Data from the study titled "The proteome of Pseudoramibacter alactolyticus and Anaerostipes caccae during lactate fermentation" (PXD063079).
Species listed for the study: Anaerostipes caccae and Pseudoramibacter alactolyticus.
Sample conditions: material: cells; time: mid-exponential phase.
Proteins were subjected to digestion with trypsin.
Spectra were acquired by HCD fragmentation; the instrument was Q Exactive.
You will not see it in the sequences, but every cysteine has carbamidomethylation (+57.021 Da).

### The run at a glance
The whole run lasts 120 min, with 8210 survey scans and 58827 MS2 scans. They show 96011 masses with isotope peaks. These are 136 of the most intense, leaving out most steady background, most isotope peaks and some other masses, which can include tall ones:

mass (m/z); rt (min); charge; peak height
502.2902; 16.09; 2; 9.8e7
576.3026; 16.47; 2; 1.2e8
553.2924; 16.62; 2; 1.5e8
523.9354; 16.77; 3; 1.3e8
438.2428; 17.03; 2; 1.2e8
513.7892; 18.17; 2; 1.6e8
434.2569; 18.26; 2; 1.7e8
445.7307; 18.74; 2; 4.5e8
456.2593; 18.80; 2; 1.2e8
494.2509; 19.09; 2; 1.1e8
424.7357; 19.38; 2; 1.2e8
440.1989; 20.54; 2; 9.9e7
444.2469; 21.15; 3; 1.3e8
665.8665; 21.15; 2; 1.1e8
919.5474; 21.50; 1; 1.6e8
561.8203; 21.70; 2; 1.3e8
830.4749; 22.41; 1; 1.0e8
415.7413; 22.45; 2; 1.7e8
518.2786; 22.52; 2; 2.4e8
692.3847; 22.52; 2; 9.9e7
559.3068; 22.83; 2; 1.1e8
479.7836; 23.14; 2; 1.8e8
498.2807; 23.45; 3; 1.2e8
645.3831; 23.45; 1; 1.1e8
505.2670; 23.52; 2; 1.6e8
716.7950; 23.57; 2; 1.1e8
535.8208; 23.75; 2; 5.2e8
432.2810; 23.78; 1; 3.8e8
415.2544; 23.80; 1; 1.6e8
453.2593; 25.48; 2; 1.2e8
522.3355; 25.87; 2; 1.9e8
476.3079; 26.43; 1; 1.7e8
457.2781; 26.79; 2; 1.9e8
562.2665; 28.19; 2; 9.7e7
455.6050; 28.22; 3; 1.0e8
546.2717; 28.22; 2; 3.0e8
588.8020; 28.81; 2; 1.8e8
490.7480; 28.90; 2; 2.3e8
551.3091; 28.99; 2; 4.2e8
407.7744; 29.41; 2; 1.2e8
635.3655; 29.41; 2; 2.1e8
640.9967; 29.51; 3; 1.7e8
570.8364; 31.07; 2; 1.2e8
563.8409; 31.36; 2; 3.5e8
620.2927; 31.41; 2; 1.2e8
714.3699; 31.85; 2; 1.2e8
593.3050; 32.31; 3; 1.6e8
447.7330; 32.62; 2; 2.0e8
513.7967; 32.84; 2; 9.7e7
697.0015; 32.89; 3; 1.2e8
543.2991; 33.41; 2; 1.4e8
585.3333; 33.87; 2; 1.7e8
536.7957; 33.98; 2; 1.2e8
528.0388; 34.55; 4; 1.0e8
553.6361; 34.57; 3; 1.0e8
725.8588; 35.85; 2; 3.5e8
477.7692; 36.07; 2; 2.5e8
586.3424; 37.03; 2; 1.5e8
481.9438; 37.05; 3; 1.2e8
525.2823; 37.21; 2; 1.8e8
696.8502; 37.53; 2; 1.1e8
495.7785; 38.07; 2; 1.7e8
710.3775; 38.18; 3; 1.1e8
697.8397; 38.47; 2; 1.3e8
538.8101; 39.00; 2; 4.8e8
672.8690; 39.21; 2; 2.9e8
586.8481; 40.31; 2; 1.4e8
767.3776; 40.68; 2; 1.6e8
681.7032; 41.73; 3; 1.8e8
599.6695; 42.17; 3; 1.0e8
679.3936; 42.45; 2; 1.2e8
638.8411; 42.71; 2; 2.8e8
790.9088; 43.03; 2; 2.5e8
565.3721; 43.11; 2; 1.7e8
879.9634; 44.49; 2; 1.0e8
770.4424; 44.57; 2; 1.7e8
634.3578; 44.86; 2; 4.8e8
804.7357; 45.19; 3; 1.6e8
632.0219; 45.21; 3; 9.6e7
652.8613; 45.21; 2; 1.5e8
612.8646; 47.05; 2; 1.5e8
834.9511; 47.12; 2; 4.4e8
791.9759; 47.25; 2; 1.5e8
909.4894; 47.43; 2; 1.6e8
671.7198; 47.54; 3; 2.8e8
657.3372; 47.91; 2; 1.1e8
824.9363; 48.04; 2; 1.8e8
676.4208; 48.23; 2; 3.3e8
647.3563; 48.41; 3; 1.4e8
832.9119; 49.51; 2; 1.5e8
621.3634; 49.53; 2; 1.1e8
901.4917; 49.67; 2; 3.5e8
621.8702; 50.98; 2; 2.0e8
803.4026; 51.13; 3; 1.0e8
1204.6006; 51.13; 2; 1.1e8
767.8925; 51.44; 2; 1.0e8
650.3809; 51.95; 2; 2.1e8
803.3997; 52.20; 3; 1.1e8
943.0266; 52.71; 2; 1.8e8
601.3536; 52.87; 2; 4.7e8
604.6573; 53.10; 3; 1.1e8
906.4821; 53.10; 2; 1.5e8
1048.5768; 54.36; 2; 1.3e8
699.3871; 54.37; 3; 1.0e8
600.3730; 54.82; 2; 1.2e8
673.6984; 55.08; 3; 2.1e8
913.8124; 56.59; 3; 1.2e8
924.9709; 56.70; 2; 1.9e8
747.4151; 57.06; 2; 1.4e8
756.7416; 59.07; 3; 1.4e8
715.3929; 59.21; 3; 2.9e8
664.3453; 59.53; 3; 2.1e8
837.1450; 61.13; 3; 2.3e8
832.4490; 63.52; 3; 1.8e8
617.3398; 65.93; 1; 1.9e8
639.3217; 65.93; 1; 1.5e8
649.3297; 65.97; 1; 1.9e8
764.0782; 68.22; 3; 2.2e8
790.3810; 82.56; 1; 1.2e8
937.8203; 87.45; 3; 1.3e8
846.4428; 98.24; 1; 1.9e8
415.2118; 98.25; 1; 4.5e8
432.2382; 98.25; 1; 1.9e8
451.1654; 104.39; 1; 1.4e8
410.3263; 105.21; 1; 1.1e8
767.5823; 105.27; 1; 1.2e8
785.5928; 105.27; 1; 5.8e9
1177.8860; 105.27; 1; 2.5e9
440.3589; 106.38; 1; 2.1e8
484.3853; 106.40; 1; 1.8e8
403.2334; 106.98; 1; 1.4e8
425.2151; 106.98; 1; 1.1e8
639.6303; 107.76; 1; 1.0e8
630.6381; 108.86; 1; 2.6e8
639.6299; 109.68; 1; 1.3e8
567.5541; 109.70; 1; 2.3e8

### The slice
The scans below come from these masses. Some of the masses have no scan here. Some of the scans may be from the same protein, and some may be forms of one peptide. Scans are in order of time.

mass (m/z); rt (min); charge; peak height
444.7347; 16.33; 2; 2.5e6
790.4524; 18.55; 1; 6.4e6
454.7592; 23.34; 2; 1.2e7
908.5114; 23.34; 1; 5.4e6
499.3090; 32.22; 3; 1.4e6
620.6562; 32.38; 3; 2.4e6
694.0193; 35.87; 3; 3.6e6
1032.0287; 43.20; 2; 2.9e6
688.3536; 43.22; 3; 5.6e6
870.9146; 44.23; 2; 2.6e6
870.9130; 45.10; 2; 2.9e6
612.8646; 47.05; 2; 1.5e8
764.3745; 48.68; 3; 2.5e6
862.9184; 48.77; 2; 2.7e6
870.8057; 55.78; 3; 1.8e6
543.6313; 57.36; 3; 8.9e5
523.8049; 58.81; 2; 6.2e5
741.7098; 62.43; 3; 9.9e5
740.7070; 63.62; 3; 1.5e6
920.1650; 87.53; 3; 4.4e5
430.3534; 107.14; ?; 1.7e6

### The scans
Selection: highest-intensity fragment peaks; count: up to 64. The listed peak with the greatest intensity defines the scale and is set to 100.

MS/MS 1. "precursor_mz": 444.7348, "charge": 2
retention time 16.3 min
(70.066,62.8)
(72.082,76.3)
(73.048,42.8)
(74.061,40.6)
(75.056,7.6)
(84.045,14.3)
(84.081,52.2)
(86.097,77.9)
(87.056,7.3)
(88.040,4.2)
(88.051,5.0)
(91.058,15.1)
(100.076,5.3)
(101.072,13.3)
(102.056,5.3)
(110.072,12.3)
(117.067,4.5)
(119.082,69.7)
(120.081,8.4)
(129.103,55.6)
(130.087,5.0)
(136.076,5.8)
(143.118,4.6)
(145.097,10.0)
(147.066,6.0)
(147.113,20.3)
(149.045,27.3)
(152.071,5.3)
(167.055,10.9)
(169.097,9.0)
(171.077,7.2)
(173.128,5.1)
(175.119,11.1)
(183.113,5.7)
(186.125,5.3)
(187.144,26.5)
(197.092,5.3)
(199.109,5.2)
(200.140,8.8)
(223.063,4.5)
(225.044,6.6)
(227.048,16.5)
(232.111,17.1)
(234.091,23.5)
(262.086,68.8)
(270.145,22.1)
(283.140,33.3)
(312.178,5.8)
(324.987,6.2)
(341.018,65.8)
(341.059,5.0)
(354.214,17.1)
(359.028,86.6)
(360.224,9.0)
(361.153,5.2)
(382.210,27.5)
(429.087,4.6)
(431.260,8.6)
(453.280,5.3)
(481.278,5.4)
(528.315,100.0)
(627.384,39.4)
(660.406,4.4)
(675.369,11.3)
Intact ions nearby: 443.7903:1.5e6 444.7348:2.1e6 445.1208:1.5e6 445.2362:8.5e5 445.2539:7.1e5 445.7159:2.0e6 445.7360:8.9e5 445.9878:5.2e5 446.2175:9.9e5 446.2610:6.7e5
Ions assigned: 528.315 = y5; 72.082 = imm(V); 262.086 = b2; 70.066 = imm(P); 129.103 = y1-H2O; 84.081 = imm(K-NH3); 74.061 = a1; 627.384 = y6; 283.140 = int(PAN); 382.210 = int(VPAN); 234.091 = a2; 147.113 = y1; 360.224 = y3; 431.260 = y4; 87.056 = imm(N); 361.153 = b3; 130.087 = y1-NH3
Top hit: TCVPANVK
Certainty: 0.99
Competing matches: none

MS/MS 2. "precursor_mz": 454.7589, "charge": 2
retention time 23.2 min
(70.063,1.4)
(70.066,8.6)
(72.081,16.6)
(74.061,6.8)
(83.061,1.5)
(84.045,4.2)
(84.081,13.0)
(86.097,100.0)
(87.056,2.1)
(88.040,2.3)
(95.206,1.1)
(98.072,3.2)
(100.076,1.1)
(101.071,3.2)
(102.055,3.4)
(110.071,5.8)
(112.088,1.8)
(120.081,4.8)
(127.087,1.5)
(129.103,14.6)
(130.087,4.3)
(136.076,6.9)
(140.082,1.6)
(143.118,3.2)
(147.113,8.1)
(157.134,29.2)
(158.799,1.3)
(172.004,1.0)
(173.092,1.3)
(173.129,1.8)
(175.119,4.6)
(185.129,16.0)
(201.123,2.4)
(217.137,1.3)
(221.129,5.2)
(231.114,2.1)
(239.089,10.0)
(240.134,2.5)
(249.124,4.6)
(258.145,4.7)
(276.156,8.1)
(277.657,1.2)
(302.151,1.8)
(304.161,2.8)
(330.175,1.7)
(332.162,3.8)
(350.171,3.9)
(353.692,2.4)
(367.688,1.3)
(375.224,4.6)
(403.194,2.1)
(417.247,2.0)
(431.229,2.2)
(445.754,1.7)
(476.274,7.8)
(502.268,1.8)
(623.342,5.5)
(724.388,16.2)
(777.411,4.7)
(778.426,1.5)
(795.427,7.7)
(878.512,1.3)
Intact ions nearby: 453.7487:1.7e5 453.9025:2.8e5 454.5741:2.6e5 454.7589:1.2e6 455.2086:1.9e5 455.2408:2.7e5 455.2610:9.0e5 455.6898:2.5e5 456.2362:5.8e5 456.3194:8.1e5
Ions assigned: 86.097 = imm(L/I); 157.134 = a2; 72.081 = imm(V); 724.388 = y6; 185.129 = b2; 129.103 = y1-H2O; 84.081 = imm(K-NH3); 147.113 = y1; 276.156 = y2; 476.274 = y4; 795.427 = y7; 74.061 = imm(T); 623.342 = y5; 221.129 = int(TF-CO); 120.081 = imm(F); 258.145 = y2-H2O; 777.411 = y7-H2O; 375.224 = y3; 249.124 = int(TF); 130.087 = y1-NH3; 84.045 = imm(E-H2O); 350.171 = int(TFT); 332.162 = int(TFT-H2O); 102.055 = imm(E); 201.123 = int(TV); 353.692 = y6-H2O 2+; 231.114 = int(TF-H2O); 173.129 = int(TV-CO); 445.754 = prec-H2O 2+; 173.092 = int(AT)
Top hit: LATFTVEK
Certainty: 0.99
Competing matches: none

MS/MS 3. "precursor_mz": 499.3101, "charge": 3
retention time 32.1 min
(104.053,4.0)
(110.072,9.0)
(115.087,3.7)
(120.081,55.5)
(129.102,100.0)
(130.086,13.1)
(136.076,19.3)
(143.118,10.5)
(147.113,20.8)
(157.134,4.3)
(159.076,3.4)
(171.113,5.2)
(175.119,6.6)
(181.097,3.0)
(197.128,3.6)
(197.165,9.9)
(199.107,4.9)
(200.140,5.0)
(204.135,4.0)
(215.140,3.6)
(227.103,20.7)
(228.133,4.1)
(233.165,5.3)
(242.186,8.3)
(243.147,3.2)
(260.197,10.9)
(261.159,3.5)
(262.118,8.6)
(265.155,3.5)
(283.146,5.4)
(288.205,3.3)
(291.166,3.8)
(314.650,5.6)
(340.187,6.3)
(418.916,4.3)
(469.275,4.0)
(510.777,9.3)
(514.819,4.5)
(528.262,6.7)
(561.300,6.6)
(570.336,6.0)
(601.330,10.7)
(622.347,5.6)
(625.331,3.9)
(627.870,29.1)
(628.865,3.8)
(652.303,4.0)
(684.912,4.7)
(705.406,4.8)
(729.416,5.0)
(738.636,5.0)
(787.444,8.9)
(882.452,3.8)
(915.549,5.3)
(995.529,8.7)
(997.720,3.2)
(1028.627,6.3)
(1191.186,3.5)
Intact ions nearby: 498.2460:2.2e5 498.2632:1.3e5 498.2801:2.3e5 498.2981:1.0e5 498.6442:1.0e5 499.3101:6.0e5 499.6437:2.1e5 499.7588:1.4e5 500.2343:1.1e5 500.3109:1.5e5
Ions assigned: 129.102 = y1-H2O; 627.870 = y11 2+; 147.113 = y1; 130.086 = y1-NH3; 260.197 = y2; 787.444 = y7; 242.186 = b2; 340.187 = int(IPE); 1028.627 = y9; 570.336 = y10-H2O 2+; 915.549 = y8; 514.819 = y9 2+; 418.916 = y11 3+
Top hit: KIPELKADEVLIK
Certainty: 0.99
Competing matches: none

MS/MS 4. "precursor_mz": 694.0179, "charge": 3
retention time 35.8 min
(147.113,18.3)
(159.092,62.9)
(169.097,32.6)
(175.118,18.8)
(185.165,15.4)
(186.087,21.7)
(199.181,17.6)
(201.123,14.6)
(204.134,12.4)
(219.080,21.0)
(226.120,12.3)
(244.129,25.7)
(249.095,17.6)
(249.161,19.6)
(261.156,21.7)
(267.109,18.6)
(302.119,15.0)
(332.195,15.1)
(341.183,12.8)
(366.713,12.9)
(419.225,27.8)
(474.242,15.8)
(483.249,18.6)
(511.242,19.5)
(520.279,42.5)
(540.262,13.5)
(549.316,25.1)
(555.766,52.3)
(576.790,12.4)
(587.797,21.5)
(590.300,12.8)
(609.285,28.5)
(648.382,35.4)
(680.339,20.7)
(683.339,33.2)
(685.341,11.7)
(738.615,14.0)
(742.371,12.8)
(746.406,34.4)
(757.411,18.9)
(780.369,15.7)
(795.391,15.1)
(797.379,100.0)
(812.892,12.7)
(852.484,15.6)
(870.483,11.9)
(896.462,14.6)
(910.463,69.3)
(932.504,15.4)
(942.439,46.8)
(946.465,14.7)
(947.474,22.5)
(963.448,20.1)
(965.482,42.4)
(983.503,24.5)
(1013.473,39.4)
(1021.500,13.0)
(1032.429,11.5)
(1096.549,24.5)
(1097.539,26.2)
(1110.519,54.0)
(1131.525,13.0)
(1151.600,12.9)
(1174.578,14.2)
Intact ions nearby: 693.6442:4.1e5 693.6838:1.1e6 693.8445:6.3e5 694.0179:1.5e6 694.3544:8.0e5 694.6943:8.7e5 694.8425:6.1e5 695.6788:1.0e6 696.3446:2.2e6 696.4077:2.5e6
Ions assigned: 797.379 = y7; 910.463 = y8; 159.092 = imm(W); 520.279 = y5; 965.482 = b9-H2O; 648.382 = b6; 683.339 = y6; 419.225 = y4; 244.129 = y2-NH3; 549.316 = b5; 1096.549 = y9; 983.503 = b9; 261.156 = y2; 186.087 = int(GQ); 483.249 = b9-H2O 2+; 147.113 = y1; 199.181 = a2; 332.195 = y3; 896.462 = b8; 540.262 = y9-NH3 2+; 576.790 = b10-NH3 2+
Top hit: LIHGQVM(ox)TSWLNYTSANK selected as M+1
Certainty: 0.99
Competing matches: none

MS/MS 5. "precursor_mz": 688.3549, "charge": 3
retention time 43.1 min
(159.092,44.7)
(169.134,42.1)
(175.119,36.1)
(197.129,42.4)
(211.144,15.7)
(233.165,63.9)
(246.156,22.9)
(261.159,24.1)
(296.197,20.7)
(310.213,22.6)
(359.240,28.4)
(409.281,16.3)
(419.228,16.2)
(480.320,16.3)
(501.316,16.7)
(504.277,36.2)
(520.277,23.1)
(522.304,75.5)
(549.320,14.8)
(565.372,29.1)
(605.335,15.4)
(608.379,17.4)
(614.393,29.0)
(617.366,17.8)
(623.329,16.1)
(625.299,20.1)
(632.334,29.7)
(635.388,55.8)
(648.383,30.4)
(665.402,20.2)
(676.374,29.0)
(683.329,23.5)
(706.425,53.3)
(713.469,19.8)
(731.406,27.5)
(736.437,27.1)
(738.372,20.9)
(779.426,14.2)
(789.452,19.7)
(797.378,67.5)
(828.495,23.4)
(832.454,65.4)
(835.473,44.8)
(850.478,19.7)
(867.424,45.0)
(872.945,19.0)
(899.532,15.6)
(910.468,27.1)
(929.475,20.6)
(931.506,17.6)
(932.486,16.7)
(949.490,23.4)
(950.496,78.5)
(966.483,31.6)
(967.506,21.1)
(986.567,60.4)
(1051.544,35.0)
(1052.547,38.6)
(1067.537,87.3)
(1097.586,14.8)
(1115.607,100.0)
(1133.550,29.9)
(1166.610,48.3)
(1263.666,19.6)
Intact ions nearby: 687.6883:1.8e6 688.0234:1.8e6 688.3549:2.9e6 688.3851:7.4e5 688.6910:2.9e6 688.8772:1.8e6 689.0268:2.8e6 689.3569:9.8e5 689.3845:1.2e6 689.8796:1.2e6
Ions assigned: 797.378 = y7; 159.092 = imm(W); 966.483 = y17-H2O 2+; 648.383 = b6; 910.468 = y8; 261.159 = y2; 683.329 = y6; 949.490 = b9-H2O; 520.277 = y5; 967.506 = b9; 419.228 = y4; 549.320 = b5; 779.426 = b7
Top hit: LIHGQVMTSWLNYTSANK
Certainty: 0.99
Competing matches: none
Further peaks fit a co-eluting peptide: KEFTVAINDDVTNLSLER/3 at m/z 688.69, with 175.119 = y1; 504.277 = y4; 605.335 = b5; 617.366 = y5; 676.374 = b6; 731.406 = y6; 789.452 = b7; 832.454 = y7; 1133.550 = b10

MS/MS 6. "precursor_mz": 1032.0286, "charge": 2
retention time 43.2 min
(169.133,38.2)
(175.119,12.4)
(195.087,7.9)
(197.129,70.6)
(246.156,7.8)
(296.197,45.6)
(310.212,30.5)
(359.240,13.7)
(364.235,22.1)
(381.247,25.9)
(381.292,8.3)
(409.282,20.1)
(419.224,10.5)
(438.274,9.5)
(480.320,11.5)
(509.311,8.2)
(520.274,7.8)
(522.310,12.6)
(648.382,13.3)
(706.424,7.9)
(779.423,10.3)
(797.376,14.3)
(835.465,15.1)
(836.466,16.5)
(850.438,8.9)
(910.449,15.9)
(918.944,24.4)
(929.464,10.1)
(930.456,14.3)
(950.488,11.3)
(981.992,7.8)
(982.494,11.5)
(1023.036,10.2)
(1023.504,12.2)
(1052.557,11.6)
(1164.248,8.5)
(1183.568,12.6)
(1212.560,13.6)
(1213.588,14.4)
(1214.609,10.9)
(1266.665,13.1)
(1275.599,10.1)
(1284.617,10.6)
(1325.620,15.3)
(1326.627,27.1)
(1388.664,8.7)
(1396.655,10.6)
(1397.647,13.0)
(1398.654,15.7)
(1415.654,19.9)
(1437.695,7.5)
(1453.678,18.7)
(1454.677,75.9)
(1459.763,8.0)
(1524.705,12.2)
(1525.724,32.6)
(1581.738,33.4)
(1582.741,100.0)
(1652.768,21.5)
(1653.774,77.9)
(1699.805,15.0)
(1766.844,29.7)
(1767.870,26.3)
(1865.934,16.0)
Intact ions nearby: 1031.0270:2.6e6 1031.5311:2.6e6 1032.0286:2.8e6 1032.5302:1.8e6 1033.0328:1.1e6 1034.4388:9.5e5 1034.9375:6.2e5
The same neutral mass as scan 5, at another charge and at about the same time. Shared peaks include scan 5's b6, b7, y4, y5, y7 and y8.
Ions assigned: 918.944 = y16 2+; 364.235 = b3; 1415.654 = y12; 910.449 = y8; 1398.654 = y12-NH3; 1699.805 = y15; 797.376 = y7; 648.382 = b6; 1266.665 = b11; 1397.647 = y12-H2O; 1183.568 = y10; 1023.504 = prec-NH3 2+; 950.488 = b9-NH3; 1284.617 = y11; 419.224 = y4; 779.423 = b7; 520.274 = y5
Top hit: LIHGQVMTSWLNYTSANK
Certainty: 0.99
Competing matches: none

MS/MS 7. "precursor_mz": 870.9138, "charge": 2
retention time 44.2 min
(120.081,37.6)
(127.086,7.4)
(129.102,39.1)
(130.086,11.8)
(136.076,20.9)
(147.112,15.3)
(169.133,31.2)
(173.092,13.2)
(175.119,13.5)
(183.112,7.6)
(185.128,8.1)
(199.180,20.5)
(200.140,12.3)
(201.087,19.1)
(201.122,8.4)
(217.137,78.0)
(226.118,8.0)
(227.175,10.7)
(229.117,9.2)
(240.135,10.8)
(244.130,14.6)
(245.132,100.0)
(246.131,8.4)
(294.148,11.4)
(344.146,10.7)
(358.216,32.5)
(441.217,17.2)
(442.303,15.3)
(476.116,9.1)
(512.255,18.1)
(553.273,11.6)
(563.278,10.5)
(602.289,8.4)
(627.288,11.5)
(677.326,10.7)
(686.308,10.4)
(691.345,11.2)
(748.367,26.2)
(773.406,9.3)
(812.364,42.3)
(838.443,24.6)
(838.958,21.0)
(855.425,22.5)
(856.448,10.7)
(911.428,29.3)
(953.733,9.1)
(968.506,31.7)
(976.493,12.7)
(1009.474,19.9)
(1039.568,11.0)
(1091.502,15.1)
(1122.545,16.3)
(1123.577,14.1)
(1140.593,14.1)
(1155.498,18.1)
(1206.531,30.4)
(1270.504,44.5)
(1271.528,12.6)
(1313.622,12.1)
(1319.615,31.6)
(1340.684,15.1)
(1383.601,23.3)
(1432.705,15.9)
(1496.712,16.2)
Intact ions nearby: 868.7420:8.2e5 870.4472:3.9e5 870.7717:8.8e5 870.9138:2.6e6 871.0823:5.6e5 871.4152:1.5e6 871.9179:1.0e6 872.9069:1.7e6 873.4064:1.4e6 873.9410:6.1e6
Ions assigned: 245.132 = b2; 217.137 = a2; 812.364 = y7; 129.102 = y1-H2O; 120.081 = imm(F); 358.216 = b3; 1319.615 = y12-CH4SO; 1206.531 = y11-CH4SO; 911.428 = y8; 748.367 = y7-CH4SO; 1383.601 = y12; 199.180 = int(II-CO); 512.255 = y4; 1155.498 = y10; 441.217 = y3; 1496.712 = y13; 1432.705 = y13-CH4SO; 147.112 = y1; 1091.502 = y10-CH4SO; 130.086 = y1-NH3; 627.288 = y5; 294.148 = y2; 344.146 = int(IDD); 677.326 = y6-CH4SO; 227.175 = int(II); 563.278 = y5-CH4SO; 229.117 = int(ID); 201.122 = int(ID-CO)
Top hit: IMIIDDEVANDAFM(ox)K
Certainty: 0.99
Competing matches: none

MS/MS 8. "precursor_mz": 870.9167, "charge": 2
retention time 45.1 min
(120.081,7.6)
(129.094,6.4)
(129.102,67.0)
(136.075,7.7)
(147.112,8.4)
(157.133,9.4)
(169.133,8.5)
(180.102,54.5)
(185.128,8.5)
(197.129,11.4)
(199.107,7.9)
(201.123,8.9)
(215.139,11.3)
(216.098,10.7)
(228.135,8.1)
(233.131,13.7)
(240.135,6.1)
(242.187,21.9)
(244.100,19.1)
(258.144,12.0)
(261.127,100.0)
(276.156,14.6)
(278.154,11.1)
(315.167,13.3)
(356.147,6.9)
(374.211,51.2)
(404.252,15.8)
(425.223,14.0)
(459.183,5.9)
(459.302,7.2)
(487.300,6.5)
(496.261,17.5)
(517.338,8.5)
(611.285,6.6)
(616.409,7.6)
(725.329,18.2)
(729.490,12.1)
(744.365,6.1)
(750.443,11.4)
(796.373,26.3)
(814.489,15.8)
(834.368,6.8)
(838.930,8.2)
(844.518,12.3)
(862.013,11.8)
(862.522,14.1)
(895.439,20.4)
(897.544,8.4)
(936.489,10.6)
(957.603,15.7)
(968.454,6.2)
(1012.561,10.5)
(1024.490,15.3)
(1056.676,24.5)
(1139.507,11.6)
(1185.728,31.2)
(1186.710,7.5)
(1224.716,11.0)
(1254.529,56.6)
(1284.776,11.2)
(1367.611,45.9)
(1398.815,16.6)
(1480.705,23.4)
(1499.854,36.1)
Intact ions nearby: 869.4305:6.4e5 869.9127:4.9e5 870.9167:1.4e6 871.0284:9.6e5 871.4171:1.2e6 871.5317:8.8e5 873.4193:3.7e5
Ions assigned: 261.127 = b2; 129.102 = y1-H2O; 1254.529 = y11; 374.211 = b3; 1367.611 = y12; 796.373 = y7; 1480.705 = y13; 895.439 = y8; 725.329 = y6; 496.261 = y4; 1024.490 = y9; 425.223 = y3; 233.131 = a2; 1139.507 = y10; 197.129 = b2-CH4SO; 278.154 = y2; 147.112 = y1; 120.081 = imm(F); 459.302 = a4; 611.285 = y5; 487.300 = b4
Top hit: IM(ox)IIDDEVANDAFMK
Certainty: 0.99
Competing matches: none
Further peaks fit a co-eluting peptide: LKTNVEVLDIVLKEK/2 at m/z 871.03, with 242.187 = b2; 276.156 = y2; 404.252 = y3; 517.338 = y4; 616.409 = y5; 729.490 = y6; 844.518 = y7; 897.544 = b8; 957.603 = y8; 1224.716 = b11; 1284.776 = y11; 1398.815 = y12

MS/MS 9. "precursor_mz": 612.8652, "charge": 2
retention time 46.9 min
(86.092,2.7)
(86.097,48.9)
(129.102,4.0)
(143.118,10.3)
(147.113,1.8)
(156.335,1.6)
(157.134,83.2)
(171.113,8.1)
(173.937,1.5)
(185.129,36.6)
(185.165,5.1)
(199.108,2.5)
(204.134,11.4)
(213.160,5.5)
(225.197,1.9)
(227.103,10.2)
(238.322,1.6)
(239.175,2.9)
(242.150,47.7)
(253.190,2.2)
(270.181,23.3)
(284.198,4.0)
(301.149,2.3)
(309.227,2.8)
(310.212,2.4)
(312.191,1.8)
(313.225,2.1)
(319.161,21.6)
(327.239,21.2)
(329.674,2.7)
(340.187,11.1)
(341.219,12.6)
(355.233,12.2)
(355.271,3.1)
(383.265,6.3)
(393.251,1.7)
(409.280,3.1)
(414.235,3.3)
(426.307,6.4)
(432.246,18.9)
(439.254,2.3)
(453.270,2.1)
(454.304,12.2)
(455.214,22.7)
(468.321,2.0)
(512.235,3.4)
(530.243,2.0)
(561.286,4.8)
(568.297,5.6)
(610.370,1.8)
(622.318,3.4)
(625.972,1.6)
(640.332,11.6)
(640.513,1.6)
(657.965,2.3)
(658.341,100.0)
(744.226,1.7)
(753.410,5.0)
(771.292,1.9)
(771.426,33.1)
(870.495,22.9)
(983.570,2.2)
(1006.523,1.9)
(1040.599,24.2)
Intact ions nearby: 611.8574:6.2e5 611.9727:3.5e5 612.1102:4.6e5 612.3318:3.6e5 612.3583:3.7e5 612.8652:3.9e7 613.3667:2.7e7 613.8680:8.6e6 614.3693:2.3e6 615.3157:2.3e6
Ions assigned: 658.341 = y6; 86.097 = imm(L/I); 242.150 = b2; 771.426 = y7; 870.495 = y8; 327.239 = a3; 355.233 = b3; 454.304 = b4; 640.332 = y6-H2O; 753.410 = y7-H2O; 329.674 = y6 2+; 983.570 = y9
Top hit: LQLVLDPGTIR
Certainty: 0.70
Competing matches: none

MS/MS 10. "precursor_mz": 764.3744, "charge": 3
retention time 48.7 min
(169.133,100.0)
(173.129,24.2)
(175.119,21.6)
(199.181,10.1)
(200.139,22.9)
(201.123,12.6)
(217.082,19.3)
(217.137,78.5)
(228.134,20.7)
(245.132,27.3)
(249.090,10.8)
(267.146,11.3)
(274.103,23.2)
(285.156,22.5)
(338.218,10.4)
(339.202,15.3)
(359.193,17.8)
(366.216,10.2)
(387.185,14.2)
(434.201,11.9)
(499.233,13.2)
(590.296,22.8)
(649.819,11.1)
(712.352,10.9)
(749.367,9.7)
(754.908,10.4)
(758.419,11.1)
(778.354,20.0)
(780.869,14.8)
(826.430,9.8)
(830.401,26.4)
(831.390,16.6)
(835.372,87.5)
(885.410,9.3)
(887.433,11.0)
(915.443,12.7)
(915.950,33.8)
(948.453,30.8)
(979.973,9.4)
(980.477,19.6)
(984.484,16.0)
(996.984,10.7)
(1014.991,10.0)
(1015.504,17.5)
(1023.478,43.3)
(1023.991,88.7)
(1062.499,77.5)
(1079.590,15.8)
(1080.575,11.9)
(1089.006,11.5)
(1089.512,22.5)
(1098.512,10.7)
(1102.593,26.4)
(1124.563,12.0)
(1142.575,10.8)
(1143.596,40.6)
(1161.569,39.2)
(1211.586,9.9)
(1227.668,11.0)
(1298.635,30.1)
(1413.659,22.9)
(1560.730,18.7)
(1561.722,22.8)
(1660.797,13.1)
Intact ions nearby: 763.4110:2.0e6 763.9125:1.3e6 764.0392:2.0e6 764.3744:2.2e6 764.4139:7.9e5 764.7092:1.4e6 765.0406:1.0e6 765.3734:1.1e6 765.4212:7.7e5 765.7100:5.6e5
Ions assigned: 835.372 = y9; 217.137 = a2; 1062.499 = y11; 1023.478 = y20 2+; 1161.569 = y12; 915.950 = y18 2+ isotope; 948.453 = y10; 1298.635 = y13; 245.132 = b2; 830.401 = y16 2+; 274.103 = int(SEG); 200.139 = int(NI-CO); 1413.659 = y14; 590.296 = y6; 1561.722 = y15 isotope; 285.156 = int(NIG); 1089.512 = y21 2+ isotope; 175.119 = y1; 228.134 = int(NI); 778.354 = y8; 980.477 = y19 2+ isotope; 217.082 = int(SE); 1560.730 = y15; 780.869 = y15 2+; 387.185 = int(SEGI); 499.233 = int(VFDH); 915.443 = y18 2+; 434.201 = y4; 1089.006 = y21 2+; 649.819 = y13 2+; 1014.991 = y20-NH3 2+; 979.973 = y19 2+
Top hit: LMSEGIVFDHVNIGGMGVSGDR selected as M+1
Certainty: 0.99
Competing matches: none

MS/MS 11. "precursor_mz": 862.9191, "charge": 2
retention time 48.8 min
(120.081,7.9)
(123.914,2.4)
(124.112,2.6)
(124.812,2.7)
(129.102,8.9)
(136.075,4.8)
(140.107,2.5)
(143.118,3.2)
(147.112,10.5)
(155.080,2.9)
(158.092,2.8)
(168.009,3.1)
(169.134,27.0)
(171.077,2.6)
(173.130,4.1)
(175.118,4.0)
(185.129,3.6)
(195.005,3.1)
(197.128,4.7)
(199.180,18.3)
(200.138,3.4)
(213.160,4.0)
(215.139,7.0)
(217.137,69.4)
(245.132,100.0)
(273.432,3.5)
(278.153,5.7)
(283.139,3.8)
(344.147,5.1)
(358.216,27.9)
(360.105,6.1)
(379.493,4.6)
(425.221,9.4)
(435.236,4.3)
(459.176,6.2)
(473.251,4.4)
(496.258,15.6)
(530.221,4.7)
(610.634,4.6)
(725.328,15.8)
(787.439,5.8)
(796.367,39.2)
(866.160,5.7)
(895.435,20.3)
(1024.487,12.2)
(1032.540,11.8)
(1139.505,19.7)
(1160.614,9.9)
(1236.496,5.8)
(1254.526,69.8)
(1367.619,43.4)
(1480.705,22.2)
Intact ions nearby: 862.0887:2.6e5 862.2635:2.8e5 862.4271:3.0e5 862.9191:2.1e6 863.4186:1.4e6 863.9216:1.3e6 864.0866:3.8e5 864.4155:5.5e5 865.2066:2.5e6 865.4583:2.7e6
Against scan 7, the neutral mass is about 15.99 Da lighter. The peaks in common include that scan's b2, b3 and y1. Shifted by that mass: scan 7's y2 to 278.153, y3 to 425.221, y4 to 496.258, y7 to 796.367, y8 to 895.435.
Ions assigned: 245.132 = b2; 1254.526 = y11; 217.137 = a2; 1367.619 = y12; 796.367 = y7; 358.216 = b3; 1480.705 = y13; 895.435 = y8; 1139.505 = y10; 725.328 = y6; 496.258 = y4; 1024.487 = y9; 147.112 = y1; 425.221 = y3; 129.102 = y1-H2O; 120.081 = imm(F); 360.105 = int(DDE); 278.153 = y2; 344.147 = int(IDD)
Top hit: IMIIDDEVANDAFMK
Certainty: 0.99
Competing matches: none

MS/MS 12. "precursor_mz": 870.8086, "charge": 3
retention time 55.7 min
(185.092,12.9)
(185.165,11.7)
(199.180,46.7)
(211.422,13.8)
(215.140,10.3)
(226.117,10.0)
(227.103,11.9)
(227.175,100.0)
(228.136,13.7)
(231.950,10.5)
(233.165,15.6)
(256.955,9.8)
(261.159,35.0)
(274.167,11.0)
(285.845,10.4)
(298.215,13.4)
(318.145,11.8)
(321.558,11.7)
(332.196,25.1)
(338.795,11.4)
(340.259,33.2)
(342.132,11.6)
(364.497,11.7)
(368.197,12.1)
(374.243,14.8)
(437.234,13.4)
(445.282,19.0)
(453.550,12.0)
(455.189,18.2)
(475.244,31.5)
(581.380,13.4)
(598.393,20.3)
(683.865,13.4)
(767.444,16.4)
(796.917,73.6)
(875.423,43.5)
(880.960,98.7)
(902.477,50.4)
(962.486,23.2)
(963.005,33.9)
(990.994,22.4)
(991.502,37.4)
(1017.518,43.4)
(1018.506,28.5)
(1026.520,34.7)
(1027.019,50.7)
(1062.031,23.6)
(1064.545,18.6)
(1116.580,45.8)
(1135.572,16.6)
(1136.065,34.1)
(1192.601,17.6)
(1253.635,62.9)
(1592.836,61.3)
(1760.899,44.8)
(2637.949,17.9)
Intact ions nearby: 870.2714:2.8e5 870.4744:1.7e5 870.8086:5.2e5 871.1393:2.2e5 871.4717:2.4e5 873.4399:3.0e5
Ions assigned: 227.175 = b2; 880.960 = y15 2+; 796.917 = y13 2+; 1253.635 = y10; 1592.836 = y13; 1027.019 = y18 2+ isotope; 902.477 = y7; 199.180 = a2; 1116.580 = y9; 1760.899 = y15; 1017.518 = y8; 991.502 = y17 2+ isotope; 261.159 = int(LF); 1026.520 = y18 2+; 1136.065 = y20 2+ isotope; 340.259 = b3; 475.244 = y3; 332.196 = int(LFA); 1062.031 = y19 2+; 962.486 = y16 2+; 990.994 = y17 2+; 445.282 = int(LLFA); 1135.572 = y20 2+; 233.165 = int(LF-CO); 374.243 = int(LLF); 228.136 = int(NL); 683.865 = y11 2+; 227.103 = int(PE); 318.145 = int(GYP)
Top hit: ILLFAAGYPAPELHVDSNLIHYR selected as M+1
Certainty: 0.99
Competing matches: none

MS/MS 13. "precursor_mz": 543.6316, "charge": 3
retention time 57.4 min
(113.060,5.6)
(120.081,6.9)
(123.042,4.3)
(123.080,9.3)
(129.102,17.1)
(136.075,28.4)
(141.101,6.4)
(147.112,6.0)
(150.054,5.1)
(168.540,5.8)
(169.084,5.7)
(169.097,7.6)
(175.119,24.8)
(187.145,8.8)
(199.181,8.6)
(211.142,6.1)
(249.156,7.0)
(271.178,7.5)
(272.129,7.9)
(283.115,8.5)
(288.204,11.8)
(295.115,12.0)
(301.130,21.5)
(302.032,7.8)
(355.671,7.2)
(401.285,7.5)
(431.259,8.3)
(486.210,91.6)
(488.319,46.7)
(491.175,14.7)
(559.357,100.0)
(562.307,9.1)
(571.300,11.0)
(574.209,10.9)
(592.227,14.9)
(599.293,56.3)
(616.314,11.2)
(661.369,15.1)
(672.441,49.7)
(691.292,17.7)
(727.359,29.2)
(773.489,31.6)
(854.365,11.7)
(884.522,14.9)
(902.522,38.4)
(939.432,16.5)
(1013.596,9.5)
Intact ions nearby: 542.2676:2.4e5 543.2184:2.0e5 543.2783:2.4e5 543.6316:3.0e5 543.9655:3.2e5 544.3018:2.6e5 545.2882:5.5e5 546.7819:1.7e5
Ions assigned: 559.357 = y5; 486.210 = b4; 599.293 = b5; 672.441 = y6; 488.319 = y4; 902.522 = y8; 773.489 = y7; 727.359 = b6; 136.075 = imm(Y); 175.119 = y1; 301.130 = b2; 939.432 = b8-H2O; 884.522 = y8-H2O; 288.204 = y2; 571.300 = a5; 401.285 = y3; 271.178 = y2-NH3; 355.671 = b6-NH3 2+
Top hit: HYANIQETLASLLR
Certainty: 0.99
Competing matches: none

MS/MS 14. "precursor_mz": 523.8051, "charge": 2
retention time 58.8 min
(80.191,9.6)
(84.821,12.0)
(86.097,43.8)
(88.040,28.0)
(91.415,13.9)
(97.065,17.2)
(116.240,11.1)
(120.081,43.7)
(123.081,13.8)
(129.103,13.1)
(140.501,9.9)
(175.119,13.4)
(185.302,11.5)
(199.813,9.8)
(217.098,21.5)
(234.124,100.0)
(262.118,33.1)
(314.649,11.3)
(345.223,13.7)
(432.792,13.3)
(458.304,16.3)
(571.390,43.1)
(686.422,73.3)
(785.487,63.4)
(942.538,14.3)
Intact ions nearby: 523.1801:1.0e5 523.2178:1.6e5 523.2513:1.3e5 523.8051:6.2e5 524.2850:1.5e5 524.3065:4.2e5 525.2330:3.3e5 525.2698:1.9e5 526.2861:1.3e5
Ions assigned: 234.124 = a2; 686.422 = y6; 785.487 = y7; 86.097 = imm(L/I); 120.081 = imm(F); 571.390 = y5; 262.118 = b2; 88.040 = imm(D); 458.304 = y4; 345.223 = y3; 175.119 = y1
Top hit: NFVDLLLGR
Certainty: 0.99
Competing matches: none

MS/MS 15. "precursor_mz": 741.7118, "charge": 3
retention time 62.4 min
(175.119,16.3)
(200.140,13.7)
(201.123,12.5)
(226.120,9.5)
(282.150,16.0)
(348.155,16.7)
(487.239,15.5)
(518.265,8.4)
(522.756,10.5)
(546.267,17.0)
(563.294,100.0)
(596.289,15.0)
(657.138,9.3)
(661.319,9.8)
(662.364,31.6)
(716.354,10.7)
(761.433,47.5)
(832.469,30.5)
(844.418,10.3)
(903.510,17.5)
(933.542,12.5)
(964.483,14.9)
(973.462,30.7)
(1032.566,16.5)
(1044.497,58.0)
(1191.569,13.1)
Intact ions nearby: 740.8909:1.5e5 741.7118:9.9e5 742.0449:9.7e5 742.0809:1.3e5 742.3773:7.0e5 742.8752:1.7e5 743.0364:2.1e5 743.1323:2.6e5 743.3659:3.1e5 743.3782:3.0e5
Ions assigned: 563.294 = y5; 1044.497 = b9; 761.433 = y7; 662.364 = y6; 973.462 = b8; 832.469 = y8; 903.510 = y9; 546.267 = y5-NH3; 348.155 = int(EAF); 175.119 = y1; 282.150 = y5 2+; 1191.569 = b10; 716.354 = b6; 844.418 = b7; 226.120 = int(PGA)
Top hit: YPLDQVQEAFEAAVVPGAYR
Certainty: 0.95
Competing matches: none

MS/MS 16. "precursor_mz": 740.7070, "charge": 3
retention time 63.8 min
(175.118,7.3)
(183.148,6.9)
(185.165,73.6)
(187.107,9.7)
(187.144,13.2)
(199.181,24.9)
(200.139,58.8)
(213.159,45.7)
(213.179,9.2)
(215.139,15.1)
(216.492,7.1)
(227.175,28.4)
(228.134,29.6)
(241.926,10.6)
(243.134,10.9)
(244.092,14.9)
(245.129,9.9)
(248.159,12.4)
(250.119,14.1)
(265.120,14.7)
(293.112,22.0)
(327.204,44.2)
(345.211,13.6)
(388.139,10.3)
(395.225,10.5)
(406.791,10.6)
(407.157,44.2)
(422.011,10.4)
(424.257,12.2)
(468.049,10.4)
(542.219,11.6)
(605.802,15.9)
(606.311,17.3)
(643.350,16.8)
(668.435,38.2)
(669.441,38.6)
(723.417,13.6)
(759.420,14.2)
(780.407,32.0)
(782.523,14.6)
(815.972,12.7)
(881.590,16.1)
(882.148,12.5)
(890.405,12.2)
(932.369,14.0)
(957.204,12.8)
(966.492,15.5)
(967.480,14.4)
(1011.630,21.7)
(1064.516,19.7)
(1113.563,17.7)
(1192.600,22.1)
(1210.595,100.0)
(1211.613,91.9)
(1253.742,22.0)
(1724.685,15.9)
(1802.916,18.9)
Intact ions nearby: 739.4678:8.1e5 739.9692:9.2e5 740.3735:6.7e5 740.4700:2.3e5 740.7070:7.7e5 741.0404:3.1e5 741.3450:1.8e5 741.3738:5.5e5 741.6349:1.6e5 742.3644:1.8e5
Ions assigned: 1210.595 = y9; 185.165 = a2; 213.159 = b2; 407.157 = int(YEN); 327.204 = b3; 780.407 = y6; 1192.600 = y9-H2O; 1113.563 = y8; 643.350 = y5; 605.802 = y9 2+; 966.492 = y7; 248.159 = y2; 890.405 = y13 2+; 395.225 = y3
Top hit: VLNIYENYPFWHTFFTK selected as M+1
Certainty: 0.99
Competing matches: none

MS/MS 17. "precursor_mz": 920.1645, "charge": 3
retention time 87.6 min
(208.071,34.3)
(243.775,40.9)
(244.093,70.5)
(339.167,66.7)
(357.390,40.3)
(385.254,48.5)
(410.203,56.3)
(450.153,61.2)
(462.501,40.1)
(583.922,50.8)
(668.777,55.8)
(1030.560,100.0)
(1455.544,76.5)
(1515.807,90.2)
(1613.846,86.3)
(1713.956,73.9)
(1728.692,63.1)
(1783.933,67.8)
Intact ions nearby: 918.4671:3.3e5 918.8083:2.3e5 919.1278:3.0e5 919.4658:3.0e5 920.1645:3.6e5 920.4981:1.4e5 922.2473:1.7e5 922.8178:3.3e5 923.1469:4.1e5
Ions assigned: 1030.560 = y19 2+; 1515.807 = y14; 1713.956 = y16; 244.093 = b2; 339.167 = b3-H2O; 410.203 = b4-H2O; 385.254 = y3
Top hit: ENLAASIFQAVVN(deam)QTISGLACGKPIR
Certainty: 0.40
Competing matches: ENLAASIFQAVVNQ(deam)TISGLACGKPIR (prob. 0.15)

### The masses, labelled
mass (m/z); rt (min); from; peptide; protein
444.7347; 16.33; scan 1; TCVPANVK; PTS system sorbose subfamily IIB component (B0MGF9)
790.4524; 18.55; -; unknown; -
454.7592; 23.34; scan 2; LATFTVEK; PTS system sorbose subfamily IIB component (B0MGF9)
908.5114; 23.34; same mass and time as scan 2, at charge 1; LATFTVEK; PTS system sorbose subfamily IIB component (B0MGF9)
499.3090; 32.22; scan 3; KIPELKADEVLIK; Chlorophyll synthesis pathway protein BchC (B0MIH9)
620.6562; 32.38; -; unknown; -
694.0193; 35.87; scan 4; LIHGQVM(ox)TSWLNYTSANK selected as M+1; PTS system sorbose subfamily IIB component (B0MGF9)
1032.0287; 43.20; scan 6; LIHGQVMTSWLNYTSANK; PTS system sorbose subfamily IIB component (B0MGF9)
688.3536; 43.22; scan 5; LIHGQVMTSWLNYTSANK; PTS system sorbose subfamily IIB component (B0MGF9)
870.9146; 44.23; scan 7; IMIIDDEVANDAFM(ox)K; PTS system sorbose subfamily IIB component (B0MGF9)
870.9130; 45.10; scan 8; IM(ox)IIDDEVANDAFMK; PTS system sorbose subfamily IIB component (B0MGF9)
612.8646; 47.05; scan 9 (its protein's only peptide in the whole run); LQLVLDPGTIR (uncertain); accD, if the peptide is right (rests on one peptide)
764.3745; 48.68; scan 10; LMSEGIVFDHVNIGGMGVSGDR selected as M+1; PTS system sorbose subfamily IIB component (B0MGF9)
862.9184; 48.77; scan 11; IMIIDDEVANDAFMK; PTS system sorbose subfamily IIB component (B0MGF9)
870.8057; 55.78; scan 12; ILLFAAGYPAPELHVDSNLIHYR selected as M+1; Chlorophyll synthesis pathway protein BchC (B0MIH9)
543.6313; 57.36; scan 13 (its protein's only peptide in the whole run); HYANIQETLASLLR; CoA-substrate-specific enzyme activase (B0MA02) (rests on one peptide)
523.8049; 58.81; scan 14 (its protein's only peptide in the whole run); NFVDLLLGR; RecF/RecN/SMC N-terminal domain protein (B0MAF2) (rests on one peptide)
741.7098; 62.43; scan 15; YPLDQVQEAFEAAVVPGAYR; Chlorophyll synthesis pathway protein BchC (B0MIH9)
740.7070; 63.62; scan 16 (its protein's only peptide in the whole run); VLNIYENYPFWHTFFTK selected as M+1; CoA-substrate-specific enzyme activase (B0MA02) (rests on one peptide)
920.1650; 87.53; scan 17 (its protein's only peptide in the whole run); ENLAASIFQAVVN(deam)QTISGLACGKPIR (only a guess); CoA-substrate-specific enzyme activase (B0MA02), if the peptide is right (rests on one peptide)
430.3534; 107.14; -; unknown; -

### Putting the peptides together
- Scans 1, 2, 4, 5, 6, 7, 8, 10 and 11: 5 peptides of PTS system sorbose subfamily IIB component (ANACAC_02670, B0MGF9, Anaerostipes caccae). These scans cover residues 15-47, 52-67 and 94-115 of its 159 residues.
- Scans 3, 12 and 15: 3 peptides of Chlorophyll synthesis pathway protein BchC (ANACAC_03434, B0MIH9, Anaerostipes caccae). These scans cover residues 24-36, 267-289 and 326-345 of its 350 residues.
- Scans 13 and 16: 2 peptides of CoA-substrate-specific enzyme activase (ANACAC_00375, B0MA02, Anaerostipes caccae). These scans cover residues 32-45 and 674-690 of its 1404 residues. Scan 17 may belong here too.